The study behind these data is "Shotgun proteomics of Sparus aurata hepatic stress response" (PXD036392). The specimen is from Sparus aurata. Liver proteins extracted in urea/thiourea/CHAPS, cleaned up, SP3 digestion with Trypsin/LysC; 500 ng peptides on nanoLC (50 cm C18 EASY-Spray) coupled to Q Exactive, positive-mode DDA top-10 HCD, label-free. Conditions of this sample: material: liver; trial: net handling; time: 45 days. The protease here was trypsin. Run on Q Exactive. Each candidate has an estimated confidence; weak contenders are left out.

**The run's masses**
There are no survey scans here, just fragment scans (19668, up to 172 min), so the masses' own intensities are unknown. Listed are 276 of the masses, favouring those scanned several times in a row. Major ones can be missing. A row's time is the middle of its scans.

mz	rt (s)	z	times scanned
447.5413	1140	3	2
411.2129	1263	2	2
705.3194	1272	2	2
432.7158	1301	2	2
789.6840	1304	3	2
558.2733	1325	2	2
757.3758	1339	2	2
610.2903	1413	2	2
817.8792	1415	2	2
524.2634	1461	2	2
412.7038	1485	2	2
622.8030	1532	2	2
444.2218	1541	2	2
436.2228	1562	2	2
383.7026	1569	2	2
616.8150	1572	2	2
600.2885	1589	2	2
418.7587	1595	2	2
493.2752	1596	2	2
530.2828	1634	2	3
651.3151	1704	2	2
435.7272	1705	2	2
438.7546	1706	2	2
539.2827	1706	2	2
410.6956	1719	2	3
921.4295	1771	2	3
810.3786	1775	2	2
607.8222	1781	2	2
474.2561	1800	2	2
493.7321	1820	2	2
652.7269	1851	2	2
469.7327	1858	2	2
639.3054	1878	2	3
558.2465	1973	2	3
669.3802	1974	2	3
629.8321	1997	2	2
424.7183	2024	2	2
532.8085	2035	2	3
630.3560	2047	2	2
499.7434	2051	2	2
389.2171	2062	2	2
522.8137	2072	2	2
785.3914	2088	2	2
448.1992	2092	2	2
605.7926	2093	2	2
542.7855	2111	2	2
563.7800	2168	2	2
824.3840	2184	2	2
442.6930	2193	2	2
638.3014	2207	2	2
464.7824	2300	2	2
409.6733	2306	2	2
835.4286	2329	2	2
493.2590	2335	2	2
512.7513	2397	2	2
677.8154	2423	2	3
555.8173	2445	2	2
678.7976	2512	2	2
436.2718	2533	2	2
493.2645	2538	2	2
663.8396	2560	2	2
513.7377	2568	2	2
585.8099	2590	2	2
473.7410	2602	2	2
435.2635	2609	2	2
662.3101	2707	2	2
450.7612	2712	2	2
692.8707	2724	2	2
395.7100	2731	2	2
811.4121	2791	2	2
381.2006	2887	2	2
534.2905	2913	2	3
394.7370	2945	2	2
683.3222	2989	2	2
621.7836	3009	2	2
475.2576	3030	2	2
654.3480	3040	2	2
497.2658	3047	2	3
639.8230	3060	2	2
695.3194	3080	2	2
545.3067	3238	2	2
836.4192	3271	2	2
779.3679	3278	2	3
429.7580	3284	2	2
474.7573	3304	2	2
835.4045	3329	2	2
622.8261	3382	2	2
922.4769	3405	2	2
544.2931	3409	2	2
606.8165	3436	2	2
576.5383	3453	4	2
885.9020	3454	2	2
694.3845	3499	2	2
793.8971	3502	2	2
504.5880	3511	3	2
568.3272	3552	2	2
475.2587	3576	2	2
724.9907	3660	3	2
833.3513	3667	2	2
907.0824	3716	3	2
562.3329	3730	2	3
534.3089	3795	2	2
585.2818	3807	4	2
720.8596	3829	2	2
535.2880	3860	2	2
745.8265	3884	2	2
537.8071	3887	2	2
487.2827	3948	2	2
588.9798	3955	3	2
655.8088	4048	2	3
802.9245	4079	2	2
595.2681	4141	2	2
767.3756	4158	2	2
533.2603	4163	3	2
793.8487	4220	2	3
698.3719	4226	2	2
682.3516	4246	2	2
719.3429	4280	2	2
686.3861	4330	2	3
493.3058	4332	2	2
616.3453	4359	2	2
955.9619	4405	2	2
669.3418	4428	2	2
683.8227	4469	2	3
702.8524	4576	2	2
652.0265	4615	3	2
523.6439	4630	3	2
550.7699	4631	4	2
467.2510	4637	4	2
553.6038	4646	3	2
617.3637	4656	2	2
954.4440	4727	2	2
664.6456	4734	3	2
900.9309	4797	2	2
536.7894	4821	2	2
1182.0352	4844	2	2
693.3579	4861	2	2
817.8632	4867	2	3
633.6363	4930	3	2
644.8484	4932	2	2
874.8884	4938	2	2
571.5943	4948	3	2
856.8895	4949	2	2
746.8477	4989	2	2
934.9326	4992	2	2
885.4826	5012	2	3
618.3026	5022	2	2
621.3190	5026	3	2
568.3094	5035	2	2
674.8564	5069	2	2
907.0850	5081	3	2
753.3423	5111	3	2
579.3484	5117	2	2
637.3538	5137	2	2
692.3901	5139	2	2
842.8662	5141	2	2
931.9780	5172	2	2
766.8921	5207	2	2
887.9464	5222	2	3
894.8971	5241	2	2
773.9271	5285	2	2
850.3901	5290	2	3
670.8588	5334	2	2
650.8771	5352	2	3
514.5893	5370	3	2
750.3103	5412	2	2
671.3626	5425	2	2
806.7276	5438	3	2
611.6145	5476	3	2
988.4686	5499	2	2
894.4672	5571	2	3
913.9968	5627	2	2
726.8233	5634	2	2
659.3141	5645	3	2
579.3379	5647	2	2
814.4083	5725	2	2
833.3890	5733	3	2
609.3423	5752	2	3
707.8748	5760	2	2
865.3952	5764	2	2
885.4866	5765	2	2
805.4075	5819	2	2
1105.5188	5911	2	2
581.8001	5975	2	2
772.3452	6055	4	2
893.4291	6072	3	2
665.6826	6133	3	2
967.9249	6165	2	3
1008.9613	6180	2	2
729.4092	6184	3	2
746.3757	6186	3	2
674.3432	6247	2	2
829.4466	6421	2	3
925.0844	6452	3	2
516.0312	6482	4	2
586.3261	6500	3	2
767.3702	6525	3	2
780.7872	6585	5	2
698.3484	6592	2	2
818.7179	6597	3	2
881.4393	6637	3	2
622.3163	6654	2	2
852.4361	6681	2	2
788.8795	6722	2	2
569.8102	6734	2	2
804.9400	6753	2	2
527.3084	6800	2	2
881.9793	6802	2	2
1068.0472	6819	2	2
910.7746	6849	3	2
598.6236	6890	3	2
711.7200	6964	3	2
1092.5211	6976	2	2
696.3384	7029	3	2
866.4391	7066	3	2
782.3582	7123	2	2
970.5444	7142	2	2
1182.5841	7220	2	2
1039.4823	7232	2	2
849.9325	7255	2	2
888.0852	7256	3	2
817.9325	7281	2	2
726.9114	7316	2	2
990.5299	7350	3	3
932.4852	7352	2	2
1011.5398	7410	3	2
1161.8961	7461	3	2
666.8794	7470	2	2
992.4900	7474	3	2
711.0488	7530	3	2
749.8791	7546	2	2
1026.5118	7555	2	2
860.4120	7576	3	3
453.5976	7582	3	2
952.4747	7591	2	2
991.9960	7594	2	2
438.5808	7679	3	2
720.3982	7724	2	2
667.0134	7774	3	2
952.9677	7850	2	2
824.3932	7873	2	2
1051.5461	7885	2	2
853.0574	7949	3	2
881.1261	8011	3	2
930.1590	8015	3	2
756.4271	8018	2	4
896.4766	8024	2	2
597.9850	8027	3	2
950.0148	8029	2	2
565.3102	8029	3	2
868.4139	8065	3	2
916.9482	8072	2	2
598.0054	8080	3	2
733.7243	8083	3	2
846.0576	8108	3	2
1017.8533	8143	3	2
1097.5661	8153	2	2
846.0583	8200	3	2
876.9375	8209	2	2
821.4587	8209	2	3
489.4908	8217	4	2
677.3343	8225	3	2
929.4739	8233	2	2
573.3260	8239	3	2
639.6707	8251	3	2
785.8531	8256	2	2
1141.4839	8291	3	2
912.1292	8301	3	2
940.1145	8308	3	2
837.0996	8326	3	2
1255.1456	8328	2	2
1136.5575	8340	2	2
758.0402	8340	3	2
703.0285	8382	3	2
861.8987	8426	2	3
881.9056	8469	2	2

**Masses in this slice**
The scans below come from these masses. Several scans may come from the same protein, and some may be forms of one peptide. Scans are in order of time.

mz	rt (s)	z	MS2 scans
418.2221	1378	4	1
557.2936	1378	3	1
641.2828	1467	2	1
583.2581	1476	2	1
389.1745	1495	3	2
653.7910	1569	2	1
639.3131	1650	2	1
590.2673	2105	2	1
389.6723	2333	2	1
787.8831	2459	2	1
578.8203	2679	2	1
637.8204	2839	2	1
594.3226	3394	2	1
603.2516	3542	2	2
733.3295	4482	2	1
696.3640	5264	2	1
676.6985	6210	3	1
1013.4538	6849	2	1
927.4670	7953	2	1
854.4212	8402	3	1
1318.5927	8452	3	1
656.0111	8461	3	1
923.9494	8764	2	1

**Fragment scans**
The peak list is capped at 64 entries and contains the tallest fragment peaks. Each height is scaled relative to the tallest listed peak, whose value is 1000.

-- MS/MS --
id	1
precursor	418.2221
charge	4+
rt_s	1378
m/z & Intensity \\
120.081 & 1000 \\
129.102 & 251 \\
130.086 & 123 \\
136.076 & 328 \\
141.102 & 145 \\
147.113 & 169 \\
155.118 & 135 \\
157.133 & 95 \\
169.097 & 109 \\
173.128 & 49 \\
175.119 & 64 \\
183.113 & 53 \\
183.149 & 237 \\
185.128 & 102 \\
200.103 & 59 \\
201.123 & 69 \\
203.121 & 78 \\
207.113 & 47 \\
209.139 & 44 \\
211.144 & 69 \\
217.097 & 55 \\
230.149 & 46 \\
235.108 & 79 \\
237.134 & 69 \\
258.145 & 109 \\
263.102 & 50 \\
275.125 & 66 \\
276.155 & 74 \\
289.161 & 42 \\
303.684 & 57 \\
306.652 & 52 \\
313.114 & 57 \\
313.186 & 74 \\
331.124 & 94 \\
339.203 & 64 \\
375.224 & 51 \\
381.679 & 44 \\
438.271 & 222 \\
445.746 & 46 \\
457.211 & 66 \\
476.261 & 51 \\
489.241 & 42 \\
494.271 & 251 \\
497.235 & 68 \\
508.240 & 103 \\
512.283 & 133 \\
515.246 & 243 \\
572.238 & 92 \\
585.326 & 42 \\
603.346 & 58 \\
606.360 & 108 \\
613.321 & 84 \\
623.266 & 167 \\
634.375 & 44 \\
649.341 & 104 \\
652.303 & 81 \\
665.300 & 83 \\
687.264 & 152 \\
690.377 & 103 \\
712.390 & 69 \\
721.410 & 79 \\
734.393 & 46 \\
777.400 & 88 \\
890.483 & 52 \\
Call: LAQSDPAPLQHHVEK (secure)
Fragment assignments:
| m/z | ion |
|---|---|
| 129.102 | y1-18 |
| 130.086 | y1-17 |
| 147.113 | y1 |
| 157.133 | a2 |
| 185.128 | b2 |
| 258.145 | y2-18 |
| 276.155 | y2 |
| 313.114 | int QSD-18 |
| 313.186 | b3 |
| 331.124 | int QSD |
| 339.203 | int PLQ |
| 375.224 | y3 |
| 445.746 | y7^2+ |
| 476.261 | int PLQH |
| 494.271 | y8^2+ |
| 497.235 | b5-18 |
| 512.283 | y4 |
| 515.246 | b5 |
| 613.321 | int PLQHH |
| 649.341 | y5 |
| 712.390 | int PLQHHV |
| 777.400 | y6 |
| 890.483 | y7 |

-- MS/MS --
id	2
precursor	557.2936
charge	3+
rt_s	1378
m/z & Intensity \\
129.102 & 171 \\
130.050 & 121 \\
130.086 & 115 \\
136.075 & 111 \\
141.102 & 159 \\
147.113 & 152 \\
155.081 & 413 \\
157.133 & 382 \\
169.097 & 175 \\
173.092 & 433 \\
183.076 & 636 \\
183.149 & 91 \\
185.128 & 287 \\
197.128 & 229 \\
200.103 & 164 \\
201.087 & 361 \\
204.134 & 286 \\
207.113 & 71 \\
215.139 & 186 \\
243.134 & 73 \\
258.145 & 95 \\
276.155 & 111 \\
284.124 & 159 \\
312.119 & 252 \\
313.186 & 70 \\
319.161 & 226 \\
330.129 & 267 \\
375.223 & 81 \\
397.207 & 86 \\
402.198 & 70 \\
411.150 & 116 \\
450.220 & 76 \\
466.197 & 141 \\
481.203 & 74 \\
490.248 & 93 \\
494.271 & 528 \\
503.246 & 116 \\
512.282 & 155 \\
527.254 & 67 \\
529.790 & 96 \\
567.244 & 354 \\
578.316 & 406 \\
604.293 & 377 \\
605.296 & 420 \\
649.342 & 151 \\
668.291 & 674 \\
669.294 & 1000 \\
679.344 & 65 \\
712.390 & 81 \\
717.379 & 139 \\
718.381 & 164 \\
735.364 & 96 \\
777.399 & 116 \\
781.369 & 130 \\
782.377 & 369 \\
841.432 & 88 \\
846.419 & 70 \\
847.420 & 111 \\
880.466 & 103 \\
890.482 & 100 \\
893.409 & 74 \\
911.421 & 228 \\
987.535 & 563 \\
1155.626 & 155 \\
The same neutral mass as scan 1, at another charge and at about the same time. The peaks in common include that scan's y1, y2, y3, y4, y5, y6, y7 and y8^2+.
Call: LAQSDPAPLQHHVEK (secure)
Fragment assignments:
| m/z | ion |
|---|---|
| 129.102 | y1-18 |
| 130.086 | y1-17 |
| 147.113 | y1 |
| 157.133 | a2 |
| 185.128 | b2 |
| 258.145 | y2-18 |
| 276.155 | y2 |
| 284.124 | int DPA |
| 313.186 | b3 |
| 375.223 | y3 |
| 494.271 | y8^2+ |
| 512.282 | y4 |
| 529.790 | y9^2+ |
| 578.316 | y10^2+ |
| 649.342 | y5 |
| 679.344 | y12^2+ |
| 712.390 | int PLQHHV |
| 777.399 | y6 |
| 890.482 | y7 |
| 987.535 | y8 |
| 1155.626 | y10 |
Further peaks fit a co-eluting peptide: EAEITTM[+15.9949]DGK/2 at m/z 555.75, with b2 201.087, y2 204.134, y3 319.161, b3 330.129, y4 466.197, y5 567.244, y6 668.291

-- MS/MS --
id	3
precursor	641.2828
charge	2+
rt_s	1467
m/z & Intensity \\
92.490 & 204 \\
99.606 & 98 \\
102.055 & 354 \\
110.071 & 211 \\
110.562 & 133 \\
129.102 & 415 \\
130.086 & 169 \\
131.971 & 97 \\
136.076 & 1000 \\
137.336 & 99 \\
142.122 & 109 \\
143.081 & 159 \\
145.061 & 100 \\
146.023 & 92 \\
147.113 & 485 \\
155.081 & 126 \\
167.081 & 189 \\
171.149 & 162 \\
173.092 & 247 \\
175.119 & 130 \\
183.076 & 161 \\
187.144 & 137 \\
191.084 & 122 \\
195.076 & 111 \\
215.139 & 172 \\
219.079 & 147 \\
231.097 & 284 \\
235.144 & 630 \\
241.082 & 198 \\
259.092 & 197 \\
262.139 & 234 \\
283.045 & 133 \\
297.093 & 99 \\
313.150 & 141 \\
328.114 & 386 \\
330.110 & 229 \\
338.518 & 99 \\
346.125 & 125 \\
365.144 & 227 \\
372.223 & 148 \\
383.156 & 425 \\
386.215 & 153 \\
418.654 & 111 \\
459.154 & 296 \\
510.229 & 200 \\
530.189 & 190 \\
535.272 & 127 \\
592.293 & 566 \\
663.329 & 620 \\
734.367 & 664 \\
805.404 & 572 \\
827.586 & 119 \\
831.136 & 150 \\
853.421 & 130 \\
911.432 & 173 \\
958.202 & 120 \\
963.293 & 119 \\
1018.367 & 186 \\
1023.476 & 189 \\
Call: EESMAAAGSSVDK (secure)
Fragment assignments:
| m/z | ion |
|---|---|
| 102.055 | a1 |
| 129.102 | y1-18 |
| 130.086 | y1-17 |
| 143.081 | int AA |
| 145.061 | int GS |
| 147.113 | y1 |
| 191.084 | int SM-28 |
| 219.079 | int SM |
| 231.097 | a2 |
| 241.082 | b2-18 |
| 259.092 | b2 |
| 262.139 | y2 |
| 328.114 | b3-18 |
| 346.125 | b3 |
| 459.154 | b4-18 |
| 530.189 | b5-18 |
| 535.272 | y5 |
| 592.293 | y6 |
| 663.329 | y7 |
| 734.367 | y8 |
| 805.404 | y9 |
| 1023.476 | y11 |

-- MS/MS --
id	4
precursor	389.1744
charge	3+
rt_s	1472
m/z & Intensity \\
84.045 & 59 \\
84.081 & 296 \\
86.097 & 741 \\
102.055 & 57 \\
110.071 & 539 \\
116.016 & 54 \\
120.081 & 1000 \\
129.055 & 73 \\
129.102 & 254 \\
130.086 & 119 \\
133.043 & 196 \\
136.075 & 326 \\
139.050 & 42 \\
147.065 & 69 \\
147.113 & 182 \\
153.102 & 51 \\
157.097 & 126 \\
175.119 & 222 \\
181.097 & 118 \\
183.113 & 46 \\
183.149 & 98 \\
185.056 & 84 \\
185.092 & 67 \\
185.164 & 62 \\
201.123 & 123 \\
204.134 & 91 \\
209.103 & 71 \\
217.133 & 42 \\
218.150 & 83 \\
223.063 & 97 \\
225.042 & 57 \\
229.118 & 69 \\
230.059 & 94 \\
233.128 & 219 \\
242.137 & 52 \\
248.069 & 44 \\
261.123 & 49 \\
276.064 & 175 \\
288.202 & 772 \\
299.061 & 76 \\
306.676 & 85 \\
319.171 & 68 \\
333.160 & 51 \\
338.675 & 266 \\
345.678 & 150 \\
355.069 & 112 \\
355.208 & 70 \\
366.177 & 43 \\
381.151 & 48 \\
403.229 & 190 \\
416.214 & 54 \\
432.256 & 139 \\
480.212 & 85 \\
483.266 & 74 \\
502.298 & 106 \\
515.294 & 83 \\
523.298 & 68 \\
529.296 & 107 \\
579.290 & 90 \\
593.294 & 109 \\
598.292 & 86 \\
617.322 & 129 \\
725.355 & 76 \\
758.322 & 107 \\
Call: FPYC[+57.0215]DGAHAK (secure)
Fragment assignments:
| m/z | ion |
|---|---|
| 84.081 | imm K-17 |
| 110.071 | imm H |
| 120.081 | imm F |
| 129.102 | y1-18 |
| 130.086 | y1-17 |
| 133.043 | imm C(cam) |
| 136.075 | imm Y |
| 147.113 | y1 |
| 201.123 | y2-17 |
| 217.133 | a2 |
| 218.150 | y2 |
| 242.137 | y5^2+ |
| 355.208 | y3 |
| 381.151 | int DGAH |
| 483.266 | y5 |
| 598.292 | y6 |
| 758.322 | y7 |

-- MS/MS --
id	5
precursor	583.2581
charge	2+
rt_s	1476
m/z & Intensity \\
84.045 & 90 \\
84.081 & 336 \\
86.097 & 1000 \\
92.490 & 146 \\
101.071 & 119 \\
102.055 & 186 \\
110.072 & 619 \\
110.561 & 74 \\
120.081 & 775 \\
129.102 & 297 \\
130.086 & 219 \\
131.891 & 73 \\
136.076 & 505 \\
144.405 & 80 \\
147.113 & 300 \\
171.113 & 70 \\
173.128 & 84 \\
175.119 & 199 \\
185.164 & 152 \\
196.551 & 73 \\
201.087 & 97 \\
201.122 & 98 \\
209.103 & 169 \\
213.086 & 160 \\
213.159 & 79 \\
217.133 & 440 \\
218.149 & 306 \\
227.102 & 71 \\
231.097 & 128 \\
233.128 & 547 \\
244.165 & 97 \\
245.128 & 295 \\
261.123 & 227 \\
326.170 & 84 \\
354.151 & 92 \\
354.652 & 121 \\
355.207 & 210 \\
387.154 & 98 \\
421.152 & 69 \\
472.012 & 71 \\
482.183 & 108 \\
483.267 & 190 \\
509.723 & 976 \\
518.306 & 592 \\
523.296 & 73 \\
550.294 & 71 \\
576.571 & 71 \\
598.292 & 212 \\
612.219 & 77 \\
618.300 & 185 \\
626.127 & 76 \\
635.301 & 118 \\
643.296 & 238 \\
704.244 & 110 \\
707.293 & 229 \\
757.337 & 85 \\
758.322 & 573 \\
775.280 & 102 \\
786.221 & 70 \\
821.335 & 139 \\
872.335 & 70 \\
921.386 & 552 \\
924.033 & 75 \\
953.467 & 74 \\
The same neutral mass as scan 4, in a different charge state and at about the same time. Recurring here: that scan's y1, y2, y3, y5, y6 and y7.
Call: FPYC[+57.0215]DGAHAK (secure)
Fragment assignments:
| m/z | ion |
|---|---|
| 84.081 | imm K-17 |
| 110.072 | imm H |
| 120.081 | imm F |
| 129.102 | y1-18 |
| 130.086 | y1-17 |
| 136.076 | imm Y |
| 147.113 | y1 |
| 201.122 | y2-17 |
| 209.103 | int AH |
| 217.133 | a2 |
| 218.149 | y2 |
| 233.128 | int PY-28 |
| 245.128 | b2 |
| 261.123 | int PY |
| 355.207 | y3 |
| 421.152 | int PYC[+57.0215] |
| 483.267 | y5 |
| 509.723 | y9^2+ |
| 598.292 | y6 |
| 758.322 | y7 |
| 921.386 | y8 |

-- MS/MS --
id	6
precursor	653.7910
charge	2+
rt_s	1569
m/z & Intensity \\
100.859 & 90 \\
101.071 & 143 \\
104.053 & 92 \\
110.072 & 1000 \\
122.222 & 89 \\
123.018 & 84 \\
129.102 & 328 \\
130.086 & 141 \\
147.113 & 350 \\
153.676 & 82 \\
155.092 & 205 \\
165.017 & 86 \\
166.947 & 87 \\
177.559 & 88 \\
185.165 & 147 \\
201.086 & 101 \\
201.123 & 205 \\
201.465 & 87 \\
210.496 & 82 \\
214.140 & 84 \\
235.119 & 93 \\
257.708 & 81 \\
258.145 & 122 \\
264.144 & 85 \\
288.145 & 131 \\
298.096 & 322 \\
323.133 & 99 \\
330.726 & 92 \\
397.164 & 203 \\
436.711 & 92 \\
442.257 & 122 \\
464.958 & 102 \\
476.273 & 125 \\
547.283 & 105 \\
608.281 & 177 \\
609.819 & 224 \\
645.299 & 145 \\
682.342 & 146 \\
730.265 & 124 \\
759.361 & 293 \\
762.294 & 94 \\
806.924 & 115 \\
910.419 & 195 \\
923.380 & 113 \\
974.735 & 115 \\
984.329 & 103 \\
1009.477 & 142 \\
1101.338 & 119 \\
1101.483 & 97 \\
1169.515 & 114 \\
Call: HC[+57.0215]VSMDTSLEK (secure)
Fragment assignments:
| m/z | ion |
|---|---|
| 104.053 | imm M |
| 110.072 | imm H |
| 129.102 | y1-18 |
| 130.086 | y1-17 |
| 147.113 | y1 |
| 258.145 | y2-18 |
| 298.096 | b2 |
| 397.164 | b3 |
| 476.273 | y4 |
| 730.265 | b6 |
| 910.419 | y8 |
| 1009.477 | y9 |
| 1169.515 | y10 |

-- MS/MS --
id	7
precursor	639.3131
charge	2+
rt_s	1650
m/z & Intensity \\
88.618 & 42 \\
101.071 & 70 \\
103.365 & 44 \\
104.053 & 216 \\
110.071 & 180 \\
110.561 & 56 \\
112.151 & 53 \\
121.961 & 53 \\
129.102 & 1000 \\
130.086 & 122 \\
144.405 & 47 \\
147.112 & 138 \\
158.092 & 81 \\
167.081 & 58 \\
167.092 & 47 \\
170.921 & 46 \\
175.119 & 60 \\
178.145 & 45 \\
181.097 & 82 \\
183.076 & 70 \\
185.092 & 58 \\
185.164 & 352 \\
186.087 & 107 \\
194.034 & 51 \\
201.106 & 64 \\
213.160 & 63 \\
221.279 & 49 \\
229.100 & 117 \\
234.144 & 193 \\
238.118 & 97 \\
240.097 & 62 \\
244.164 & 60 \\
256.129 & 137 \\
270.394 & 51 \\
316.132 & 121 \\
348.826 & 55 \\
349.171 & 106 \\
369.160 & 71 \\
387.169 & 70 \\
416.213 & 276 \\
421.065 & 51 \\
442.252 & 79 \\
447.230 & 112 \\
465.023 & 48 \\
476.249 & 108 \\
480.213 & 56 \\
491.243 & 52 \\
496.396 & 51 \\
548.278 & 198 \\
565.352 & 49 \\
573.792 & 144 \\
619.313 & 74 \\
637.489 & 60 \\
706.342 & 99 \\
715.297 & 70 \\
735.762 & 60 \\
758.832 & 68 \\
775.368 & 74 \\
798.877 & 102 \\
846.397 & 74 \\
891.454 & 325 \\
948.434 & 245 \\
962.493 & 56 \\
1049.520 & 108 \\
Call: MPSAPSYKPGDK (secure)
Fragment assignments:
| m/z | ion |
|---|---|
| 104.053 | imm M |
| 129.102 | y1-18 |
| 130.086 | y1-17 |
| 147.112 | y1 |
| 201.106 | a2 |
| 229.100 | b2 |
| 238.118 | int PSA-18 |
| 256.129 | int PSA |
| 316.132 | b3 |
| 369.160 | b4-18 |
| 387.169 | b4 |
| 416.213 | y4 |
| 476.249 | int PSYK |
| 573.792 | y11^2+ |
| 891.454 | y8 |
| 962.493 | y9 |
| 1049.520 | y10 |

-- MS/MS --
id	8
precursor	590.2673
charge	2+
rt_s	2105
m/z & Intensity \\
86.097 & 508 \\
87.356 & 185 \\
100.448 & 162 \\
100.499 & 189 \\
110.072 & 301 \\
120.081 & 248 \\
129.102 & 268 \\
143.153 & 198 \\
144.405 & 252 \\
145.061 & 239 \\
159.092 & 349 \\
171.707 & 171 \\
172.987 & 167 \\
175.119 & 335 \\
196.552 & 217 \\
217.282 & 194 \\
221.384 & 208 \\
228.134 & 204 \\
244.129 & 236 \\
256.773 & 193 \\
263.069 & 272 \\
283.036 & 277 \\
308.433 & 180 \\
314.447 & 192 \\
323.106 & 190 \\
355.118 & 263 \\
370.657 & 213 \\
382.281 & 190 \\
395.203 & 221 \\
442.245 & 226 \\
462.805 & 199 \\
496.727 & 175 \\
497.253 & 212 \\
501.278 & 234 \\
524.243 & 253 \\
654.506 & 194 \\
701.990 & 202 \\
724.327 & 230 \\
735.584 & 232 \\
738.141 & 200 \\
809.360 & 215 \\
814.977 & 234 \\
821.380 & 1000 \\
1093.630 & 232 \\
Call: SGVDPAEEYGR (secure)
Fragment assignments:
| m/z | ion |
|---|---|
| 145.061 | b2 |
| 175.119 | y1 |
| 244.129 | b3 |
| 395.203 | y3 |
| 524.243 | y4 |
| 724.327 | y6 |
| 821.380 | y7 |

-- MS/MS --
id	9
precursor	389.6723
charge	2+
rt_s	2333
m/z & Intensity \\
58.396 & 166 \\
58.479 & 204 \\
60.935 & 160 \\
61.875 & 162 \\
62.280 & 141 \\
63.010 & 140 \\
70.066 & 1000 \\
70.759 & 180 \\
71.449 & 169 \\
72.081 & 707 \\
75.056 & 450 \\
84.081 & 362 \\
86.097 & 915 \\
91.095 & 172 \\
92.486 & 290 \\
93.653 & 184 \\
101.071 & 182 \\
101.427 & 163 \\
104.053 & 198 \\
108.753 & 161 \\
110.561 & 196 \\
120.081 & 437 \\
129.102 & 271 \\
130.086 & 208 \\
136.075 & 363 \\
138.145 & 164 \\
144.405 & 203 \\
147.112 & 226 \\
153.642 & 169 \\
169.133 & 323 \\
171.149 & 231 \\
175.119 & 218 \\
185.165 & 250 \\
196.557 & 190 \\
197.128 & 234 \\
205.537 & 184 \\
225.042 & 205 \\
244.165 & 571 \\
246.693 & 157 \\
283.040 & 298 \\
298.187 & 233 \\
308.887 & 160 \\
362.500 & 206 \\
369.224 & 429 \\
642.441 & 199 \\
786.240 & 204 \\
Call: no confident match

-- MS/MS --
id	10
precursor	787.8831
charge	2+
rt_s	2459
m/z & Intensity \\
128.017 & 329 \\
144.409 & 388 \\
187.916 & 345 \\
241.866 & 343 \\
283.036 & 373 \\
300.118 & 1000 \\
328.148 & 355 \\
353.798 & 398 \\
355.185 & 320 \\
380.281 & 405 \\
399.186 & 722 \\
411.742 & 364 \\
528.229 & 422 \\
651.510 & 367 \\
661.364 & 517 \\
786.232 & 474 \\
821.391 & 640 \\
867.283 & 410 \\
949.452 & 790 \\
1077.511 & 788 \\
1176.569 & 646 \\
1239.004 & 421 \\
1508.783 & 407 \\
Call: SPDVVQQC[+57.0215]GGSVSVR (probable)
Fragment assignments:
| m/z | ion |
|---|---|
| 300.118 | b3 |
| 399.186 | b4 |
| 661.364 | y7 |
| 821.391 | y8 |
| 949.452 | y9 |
| 1077.511 | y10 |
| 1176.569 | y11 |

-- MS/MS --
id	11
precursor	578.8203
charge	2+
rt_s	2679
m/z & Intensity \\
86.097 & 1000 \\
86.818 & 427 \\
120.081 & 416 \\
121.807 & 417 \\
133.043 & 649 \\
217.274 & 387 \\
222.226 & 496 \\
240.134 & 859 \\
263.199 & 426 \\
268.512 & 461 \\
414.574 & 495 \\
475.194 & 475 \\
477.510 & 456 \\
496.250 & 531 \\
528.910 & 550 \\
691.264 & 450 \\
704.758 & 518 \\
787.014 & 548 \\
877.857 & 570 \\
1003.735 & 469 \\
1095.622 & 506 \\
Call: none found

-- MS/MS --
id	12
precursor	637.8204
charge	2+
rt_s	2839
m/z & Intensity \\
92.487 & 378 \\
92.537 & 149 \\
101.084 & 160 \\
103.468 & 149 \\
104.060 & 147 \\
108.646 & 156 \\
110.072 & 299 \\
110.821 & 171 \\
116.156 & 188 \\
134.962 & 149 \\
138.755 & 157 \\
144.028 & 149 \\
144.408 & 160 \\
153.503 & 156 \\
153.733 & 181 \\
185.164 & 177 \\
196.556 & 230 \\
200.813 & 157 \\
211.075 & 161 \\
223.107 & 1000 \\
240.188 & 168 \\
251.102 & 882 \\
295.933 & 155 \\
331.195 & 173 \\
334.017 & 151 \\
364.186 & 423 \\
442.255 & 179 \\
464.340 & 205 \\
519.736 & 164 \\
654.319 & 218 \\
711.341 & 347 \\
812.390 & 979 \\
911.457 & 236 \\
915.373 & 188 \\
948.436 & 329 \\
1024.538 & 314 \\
Call: SYLVTGQTYSR (secure)
Fragment assignments:
| m/z | ion |
|---|---|
| 223.107 | a2 |
| 251.102 | b2 |
| 364.186 | b3 |
| 654.319 | y5 |
| 711.341 | y6 |
| 812.390 | y7 |
| 911.457 | y8 |
| 1024.538 | y9 |

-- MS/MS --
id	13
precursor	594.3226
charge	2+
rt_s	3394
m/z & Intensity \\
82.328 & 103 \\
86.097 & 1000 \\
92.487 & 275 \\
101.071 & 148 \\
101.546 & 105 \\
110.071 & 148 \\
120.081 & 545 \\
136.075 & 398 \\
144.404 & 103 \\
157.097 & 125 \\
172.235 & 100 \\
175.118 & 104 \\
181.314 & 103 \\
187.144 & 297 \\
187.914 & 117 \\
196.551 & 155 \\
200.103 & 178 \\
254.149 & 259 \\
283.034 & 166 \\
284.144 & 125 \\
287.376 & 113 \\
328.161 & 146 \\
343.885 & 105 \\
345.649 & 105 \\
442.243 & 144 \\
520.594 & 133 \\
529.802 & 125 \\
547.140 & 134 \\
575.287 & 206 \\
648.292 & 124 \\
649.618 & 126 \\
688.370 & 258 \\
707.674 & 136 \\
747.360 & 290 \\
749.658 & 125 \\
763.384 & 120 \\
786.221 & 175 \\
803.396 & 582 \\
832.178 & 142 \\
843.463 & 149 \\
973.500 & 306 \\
Call: LTGIDISQAGGR (probable)
Fragment assignments:
| m/z | ion |
|---|---|
| 86.097 | imm L/I |
| 101.071 | imm Q |
| 175.118 | y1 |
| 187.144 | a2 |
| 254.149 | b3-18 |
| 575.287 | y6 |
| 688.370 | y7 |
| 803.396 | y8 |
| 973.500 | y10 |

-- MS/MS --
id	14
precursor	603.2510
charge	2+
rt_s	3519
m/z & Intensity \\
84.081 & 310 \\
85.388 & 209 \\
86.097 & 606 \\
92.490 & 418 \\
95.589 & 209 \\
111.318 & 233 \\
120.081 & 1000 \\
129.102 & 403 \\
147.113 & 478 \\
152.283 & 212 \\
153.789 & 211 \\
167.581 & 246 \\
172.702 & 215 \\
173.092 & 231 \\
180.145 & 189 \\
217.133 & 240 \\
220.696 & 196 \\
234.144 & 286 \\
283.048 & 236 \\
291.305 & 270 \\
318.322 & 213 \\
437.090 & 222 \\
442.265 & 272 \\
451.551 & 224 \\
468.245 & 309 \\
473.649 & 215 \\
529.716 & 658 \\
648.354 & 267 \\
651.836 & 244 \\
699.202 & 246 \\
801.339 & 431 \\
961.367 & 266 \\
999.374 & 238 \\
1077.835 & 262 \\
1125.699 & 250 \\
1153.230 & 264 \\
Call: FPC[+57.0215]MSDAYSK (secure)
Fragment assignments:
| m/z | ion |
|---|---|
| 84.081 | imm K-17 |
| 120.081 | imm F |
| 129.102 | y1-18 |
| 147.113 | y1 |
| 217.133 | a2 |
| 234.144 | y2 |
| 468.245 | y4 |
| 529.716 | y9^2+ |
| 801.339 | y7 |
| 961.367 | y8 |

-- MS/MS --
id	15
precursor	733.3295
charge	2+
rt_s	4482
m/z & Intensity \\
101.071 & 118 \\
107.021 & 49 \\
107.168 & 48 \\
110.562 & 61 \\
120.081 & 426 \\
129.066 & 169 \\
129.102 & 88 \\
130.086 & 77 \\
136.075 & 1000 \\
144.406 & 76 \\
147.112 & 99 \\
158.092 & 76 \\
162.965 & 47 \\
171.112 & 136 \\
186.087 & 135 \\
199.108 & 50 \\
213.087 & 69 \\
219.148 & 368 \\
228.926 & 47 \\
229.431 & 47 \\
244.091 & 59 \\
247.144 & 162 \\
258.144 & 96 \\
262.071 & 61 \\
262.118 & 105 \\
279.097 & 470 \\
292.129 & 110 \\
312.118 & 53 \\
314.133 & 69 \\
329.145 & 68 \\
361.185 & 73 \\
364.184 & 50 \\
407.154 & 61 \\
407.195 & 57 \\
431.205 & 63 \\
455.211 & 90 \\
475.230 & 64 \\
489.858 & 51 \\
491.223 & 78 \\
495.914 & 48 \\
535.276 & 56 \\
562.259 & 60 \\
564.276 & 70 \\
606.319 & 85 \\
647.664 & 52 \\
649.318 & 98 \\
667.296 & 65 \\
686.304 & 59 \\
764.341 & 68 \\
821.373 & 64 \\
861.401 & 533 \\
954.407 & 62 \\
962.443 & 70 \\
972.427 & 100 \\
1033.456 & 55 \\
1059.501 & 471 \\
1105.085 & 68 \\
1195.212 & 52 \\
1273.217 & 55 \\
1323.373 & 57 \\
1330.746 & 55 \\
Call: GAYDPTPDLEEMK (secure)
Fragment assignments:
| m/z | ion |
|---|---|
| 101.071 | a2 |
| 129.066 | b2 |
| 129.102 | y1-18 |
| 130.086 | y1-17 |
| 136.075 | imm Y |
| 147.112 | y1 |
| 171.112 | int PT-28 |
| 199.108 | int PT |
| 213.087 | int DP |
| 279.097 | int YD |
| 292.129 | b3 |
| 314.133 | int DPT |
| 407.154 | b4 |
| 407.195 | y3 |
| 431.205 | y7^2+ |
| 455.211 | int PDLE |
| 649.318 | y5 |
| 764.341 | y6 |
| 861.401 | y7 |
| 962.443 | y8 |
| 1059.501 | y9 |

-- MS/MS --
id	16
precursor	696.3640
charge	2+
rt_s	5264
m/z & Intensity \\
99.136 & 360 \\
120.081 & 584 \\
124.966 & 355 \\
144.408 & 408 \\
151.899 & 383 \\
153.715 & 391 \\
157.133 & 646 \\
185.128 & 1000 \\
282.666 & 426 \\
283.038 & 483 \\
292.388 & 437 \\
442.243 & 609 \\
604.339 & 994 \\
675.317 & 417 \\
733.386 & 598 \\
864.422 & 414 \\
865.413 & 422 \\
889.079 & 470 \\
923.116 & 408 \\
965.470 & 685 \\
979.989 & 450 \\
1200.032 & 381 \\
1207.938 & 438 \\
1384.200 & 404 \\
Call: ALLETMELTNTR (probable)
Fragment assignments:
| m/z | ion |
|---|---|
| 157.133 | a2 |
| 185.128 | b2 |
| 604.339 | y5 |
| 733.386 | y6 |
| 864.422 | y7 |
| 965.470 | y8 |

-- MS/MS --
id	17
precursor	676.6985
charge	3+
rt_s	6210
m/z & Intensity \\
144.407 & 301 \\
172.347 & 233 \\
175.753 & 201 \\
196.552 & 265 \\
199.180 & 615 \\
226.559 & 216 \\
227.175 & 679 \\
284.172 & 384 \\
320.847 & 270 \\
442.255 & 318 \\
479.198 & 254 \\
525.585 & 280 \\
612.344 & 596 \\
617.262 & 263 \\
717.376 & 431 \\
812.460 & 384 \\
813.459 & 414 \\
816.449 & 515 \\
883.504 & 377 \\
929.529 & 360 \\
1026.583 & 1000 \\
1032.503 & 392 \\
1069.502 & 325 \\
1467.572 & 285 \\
Call: KVDIDC[+57.0215]LSTLASLGATVHK (probable)
Fragment assignments:
| m/z | ion |
|---|---|
| 284.172 | y2 |
| 442.255 | y9^2+ |
| 612.344 | y6 |
| 812.460 | y8 |
| 883.504 | y9 |
| 1032.503 | b9 |

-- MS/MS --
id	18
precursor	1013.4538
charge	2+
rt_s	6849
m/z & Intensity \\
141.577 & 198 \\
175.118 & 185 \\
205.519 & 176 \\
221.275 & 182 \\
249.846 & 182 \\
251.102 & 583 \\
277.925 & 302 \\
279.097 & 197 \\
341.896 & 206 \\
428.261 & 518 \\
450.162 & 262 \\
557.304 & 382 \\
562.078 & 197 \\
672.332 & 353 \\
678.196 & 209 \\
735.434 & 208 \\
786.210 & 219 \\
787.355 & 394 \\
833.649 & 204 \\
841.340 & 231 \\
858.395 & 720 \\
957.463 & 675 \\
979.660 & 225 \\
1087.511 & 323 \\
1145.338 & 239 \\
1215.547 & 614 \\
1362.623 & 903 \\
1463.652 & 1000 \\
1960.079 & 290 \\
Call: DYGNLTFEEVADDEPVGR (secure)
Fragment assignments:
| m/z | ion |
|---|---|
| 175.118 | y1 |
| 251.102 | a2 |
| 279.097 | b2 |
| 428.261 | y4 |
| 450.162 | b4 |
| 557.304 | y5 |
| 672.332 | y6 |
| 787.355 | y7 |
| 858.395 | y8 |
| 957.463 | y9 |
| 1215.547 | y11 |
| 1362.623 | y12 |
| 1463.652 | y13 |

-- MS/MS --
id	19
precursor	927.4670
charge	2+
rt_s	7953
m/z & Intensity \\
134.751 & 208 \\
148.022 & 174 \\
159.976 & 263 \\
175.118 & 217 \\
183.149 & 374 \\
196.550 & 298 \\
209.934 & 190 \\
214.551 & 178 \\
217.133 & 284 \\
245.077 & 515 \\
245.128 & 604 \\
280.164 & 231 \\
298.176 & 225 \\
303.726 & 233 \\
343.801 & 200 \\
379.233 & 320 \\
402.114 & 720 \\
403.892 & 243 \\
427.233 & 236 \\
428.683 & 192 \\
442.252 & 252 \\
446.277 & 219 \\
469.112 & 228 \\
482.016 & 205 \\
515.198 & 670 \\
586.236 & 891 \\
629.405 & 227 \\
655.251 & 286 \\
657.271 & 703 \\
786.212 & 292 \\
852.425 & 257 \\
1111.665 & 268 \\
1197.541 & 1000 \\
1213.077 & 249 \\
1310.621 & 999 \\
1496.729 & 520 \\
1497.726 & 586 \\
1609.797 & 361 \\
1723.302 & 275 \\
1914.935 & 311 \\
Call: FPISVLSEEYQDALSR (probable)
Fragment assignments:
| m/z | ion |
|---|---|
| 175.118 | y1 |
| 217.133 | a2 |
| 245.128 | b2 |
| 280.164 | int PIS-18 |
| 298.176 | int PIS |
| 427.233 | b4-18 |
| 446.277 | y4 |
| 852.425 | y7 |
| 1197.541 | y10 |
| 1310.621 | y11 |
| 1496.729 | y13 |
| 1497.726 | y13 M+1 |
| 1609.797 | y14 |

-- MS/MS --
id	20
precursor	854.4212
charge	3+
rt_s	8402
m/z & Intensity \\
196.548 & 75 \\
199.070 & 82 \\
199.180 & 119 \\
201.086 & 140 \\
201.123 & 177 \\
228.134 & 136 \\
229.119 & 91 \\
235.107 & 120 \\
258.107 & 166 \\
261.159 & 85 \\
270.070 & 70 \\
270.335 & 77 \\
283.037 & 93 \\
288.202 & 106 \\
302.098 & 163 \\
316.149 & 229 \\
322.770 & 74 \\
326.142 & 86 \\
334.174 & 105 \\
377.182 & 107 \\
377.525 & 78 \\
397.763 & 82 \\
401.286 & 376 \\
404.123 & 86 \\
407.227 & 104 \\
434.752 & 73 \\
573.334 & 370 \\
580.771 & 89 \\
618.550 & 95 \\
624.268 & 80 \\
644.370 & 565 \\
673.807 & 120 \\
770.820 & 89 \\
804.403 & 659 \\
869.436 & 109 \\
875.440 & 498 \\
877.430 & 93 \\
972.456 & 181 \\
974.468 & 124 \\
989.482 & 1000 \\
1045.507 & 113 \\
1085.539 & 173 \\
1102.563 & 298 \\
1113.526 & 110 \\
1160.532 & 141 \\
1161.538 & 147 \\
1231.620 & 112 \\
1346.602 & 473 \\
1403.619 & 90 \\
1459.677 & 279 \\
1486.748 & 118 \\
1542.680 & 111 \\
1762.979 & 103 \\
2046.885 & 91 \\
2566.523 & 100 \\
Call: AEGFVFSHVADEGLLNAC[+57.0215]AGDLLR (secure)
Fragment assignments:
| m/z | ion |
|---|---|
| 201.086 | b2 |
| 201.123 | int DL-28 |
| 228.134 | int LN |
| 229.119 | int DL |
| 235.107 | int FS |
| 258.107 | b3 |
| 288.202 | y2 |
| 302.098 | int DEG |
| 334.174 | int VFS |
| 401.286 | y3 |
| 404.123 | int C[+57.0215]AGD |
| 573.334 | y5 |
| 580.771 | b11^2+ |
| 644.370 | y6 |
| 673.807 | b13^2+ |
| 804.403 | y7 |
| 875.440 | y8 |
| 972.456 | y9-17 |
| 974.468 | b9 |
| 989.482 | y9 |
| 1045.507 | b10 |
| 1085.539 | y10-17 |
| 1102.563 | y10 |
| 1160.532 | b11 |
| 1161.538 | b11 M+1 |
| 1346.602 | b13 |
| 1459.677 | b14 |

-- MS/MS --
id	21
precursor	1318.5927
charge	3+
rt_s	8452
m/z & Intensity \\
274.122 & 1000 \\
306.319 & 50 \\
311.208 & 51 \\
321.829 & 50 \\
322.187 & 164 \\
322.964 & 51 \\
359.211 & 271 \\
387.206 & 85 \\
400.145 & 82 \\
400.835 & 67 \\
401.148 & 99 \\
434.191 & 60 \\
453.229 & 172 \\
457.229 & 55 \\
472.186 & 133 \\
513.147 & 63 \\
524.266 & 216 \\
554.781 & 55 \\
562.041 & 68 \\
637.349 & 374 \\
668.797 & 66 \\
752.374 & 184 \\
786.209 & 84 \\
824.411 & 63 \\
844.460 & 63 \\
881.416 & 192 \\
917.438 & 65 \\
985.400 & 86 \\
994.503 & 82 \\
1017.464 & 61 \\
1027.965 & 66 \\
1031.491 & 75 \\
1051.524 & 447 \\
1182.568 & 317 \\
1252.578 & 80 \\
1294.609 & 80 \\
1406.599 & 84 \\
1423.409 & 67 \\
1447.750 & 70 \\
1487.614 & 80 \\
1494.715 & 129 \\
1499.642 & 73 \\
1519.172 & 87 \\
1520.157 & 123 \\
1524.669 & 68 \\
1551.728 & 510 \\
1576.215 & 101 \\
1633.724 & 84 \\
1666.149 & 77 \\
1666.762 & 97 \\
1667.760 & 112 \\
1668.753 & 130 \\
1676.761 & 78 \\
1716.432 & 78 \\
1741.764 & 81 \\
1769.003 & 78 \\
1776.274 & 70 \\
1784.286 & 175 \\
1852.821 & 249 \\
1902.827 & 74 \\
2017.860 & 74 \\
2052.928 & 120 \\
Call: MAAISESNINLC[+57.0215]GSHC[+57.0215]GVSIGEDGPSQMGLEDLAMFR (secure)
Fragment assignments:
| m/z | ion |
|---|---|
| 274.122 | b3 |
| 322.187 | y2 |
| 359.211 | a4 |
| 387.206 | b4 |
| 453.229 | y3 |
| 524.266 | y4 |
| 637.349 | y5 |
| 752.374 | y6 |
| 881.416 | y7 |
| 917.438 | b9 |
| 994.503 | y8 |
| 1031.491 | b10 |
| 1051.524 | y9 |
| 1182.568 | y10 |
| 1494.715 | y13 |
| 1519.172 | y28^2+ |
| 1551.728 | y14 |
| 1666.762 | y15 |
| 1667.760 | y15 M+1 |
| 1668.753 | y15 M+2 |
| 1784.286 | y33^2+ |
| 1852.821 | y17 |
| 2052.928 | y19 |

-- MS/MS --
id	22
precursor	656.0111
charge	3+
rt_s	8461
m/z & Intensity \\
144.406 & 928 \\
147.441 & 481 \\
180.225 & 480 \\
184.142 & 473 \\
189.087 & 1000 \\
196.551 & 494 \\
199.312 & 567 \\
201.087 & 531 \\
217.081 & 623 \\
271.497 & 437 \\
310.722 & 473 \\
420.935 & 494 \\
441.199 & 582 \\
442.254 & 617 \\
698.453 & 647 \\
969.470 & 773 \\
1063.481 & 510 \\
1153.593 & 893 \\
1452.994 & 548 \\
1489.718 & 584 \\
Call: SEAEIAVIALETLEGHQR (uncertain)
Fragment assignments:
| m/z | ion |
|---|---|
| 189.087 | a2 |
| 217.081 | b2 |
| 969.470 | y8 |
| 1153.593 | y10 |

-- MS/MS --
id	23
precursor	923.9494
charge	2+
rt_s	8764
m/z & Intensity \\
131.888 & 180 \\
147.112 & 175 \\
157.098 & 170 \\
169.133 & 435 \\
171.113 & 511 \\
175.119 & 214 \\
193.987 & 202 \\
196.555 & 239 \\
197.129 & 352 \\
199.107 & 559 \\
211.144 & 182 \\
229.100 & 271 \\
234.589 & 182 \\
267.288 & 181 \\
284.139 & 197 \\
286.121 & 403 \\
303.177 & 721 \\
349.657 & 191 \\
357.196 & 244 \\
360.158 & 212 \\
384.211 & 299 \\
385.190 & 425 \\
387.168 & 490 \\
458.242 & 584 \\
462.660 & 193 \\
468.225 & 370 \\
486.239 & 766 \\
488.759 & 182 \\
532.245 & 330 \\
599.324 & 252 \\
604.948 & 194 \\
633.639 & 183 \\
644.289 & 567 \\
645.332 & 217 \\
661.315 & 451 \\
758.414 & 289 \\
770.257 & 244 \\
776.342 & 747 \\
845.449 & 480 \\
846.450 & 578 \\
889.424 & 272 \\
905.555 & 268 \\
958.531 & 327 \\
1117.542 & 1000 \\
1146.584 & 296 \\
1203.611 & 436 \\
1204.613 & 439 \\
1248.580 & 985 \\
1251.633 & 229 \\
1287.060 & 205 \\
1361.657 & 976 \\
Call: TPMGVIMDLLDQQEEK (secure)
Fragment assignments:
| m/z | ion |
|---|---|
| 147.112 | y1 |
| 157.098 | int GV |
| 171.113 | a2 |
| 199.107 | b2 |
| 229.100 | int PM |
| 286.121 | int PMG |
| 360.158 | int IMD |
| 385.190 | int PMGV |
| 387.168 | b4 |
| 458.242 | a5 |
| 468.225 | b5-18 |
| 486.239 | b5 |
| 599.324 | b6 |
| 644.289 | y5-17 |
| 661.315 | y5 |
| 776.342 | y6 |
| 889.424 | y7 |
| 1117.542 | y9 |
| 1248.580 | y10 |
| 1361.657 | y11 |
Further peaks fit a co-eluting peptide: VPVPWVSGTSASTPVVGGMLSLINDQR/3 at m/z 923.15, with y1 175.119, b2 197.129, y2 303.177, y4 532.245, y5 645.332, y6 758.414, y7 845.449, y8 958.531, y11 1203.611

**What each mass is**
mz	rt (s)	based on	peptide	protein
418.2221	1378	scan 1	LAQSDPAPLQHHVEK	TKT
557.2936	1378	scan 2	LAQSDPAPLQHHVEK	TKT
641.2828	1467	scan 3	EESMAAAGSSVDK	ODR4
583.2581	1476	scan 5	FPYC[+57.0215]DGAHAK	CISD1
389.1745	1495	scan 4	FPYC[+57.0215]DGAHAK	CISD1
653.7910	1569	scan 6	HC[+57.0215]VSMDTSLEK	LRPPRC
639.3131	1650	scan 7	MPSAPSYKPGDK	TKT
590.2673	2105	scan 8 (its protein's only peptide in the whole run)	SGVDPAEEYGR	THOP1 (rests on one peptide)
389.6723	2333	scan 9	unlabelled	-
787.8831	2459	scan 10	SPDVVQQC[+57.0215]GGSVSVR	ODR4
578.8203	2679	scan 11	unlabelled	-
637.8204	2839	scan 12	SYLVTGQTYSR	ADSL
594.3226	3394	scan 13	LTGIDISQAGGR	FLOT1
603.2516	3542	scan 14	FPC[+57.0215]MSDAYSK	pnp4b
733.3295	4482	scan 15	GAYDPTPDLEEMK	SLC2A2
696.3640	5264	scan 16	ALLETMELTNTR	GANAB
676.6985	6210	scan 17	KVDIDC[+57.0215]LSTLASLGATVHK	ADSL
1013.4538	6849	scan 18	DYGNLTFEEVADDEPVGR	ARG1
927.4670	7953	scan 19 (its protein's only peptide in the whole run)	FPISVLSEEYQDALSR	GALNS (rests on one peptide)
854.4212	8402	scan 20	AEGFVFSHVADEGLLNAC[+57.0215]AGDLLR	Zgc:162297 (A0A671U2T2)
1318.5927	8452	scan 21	MAAISESNINLC[+57.0215]GSHC[+57.0215]GVSIGEDGPSQMGLEDLAMFR	TKT
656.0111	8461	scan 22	SEAEIAVIALETLEGHQR (uncertain)	FLOT1, if the peptide is right
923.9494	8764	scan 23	TPMGVIMDLLDQQEEK	ARL6IP5

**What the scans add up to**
- Scans 1, 2, 7 and 21: 3 peptides of Transketolase (TKT, A0A671VZ43). These scans cover residues 187-201, 304-315 and 403-439 of its 628 residues.
- Scans 3 and 10: 2 peptides of Protein odr-4 homolog (ODR4, A0A671UUH3). These scans cover residues 67-79 and 267-281 of its 449 residues.
- Scans 12 and 17: 2 peptides of Adenylosuccinate lyase (ADSL, A0A671WJR6). These scans cover residues 255-284 of its 504 residues.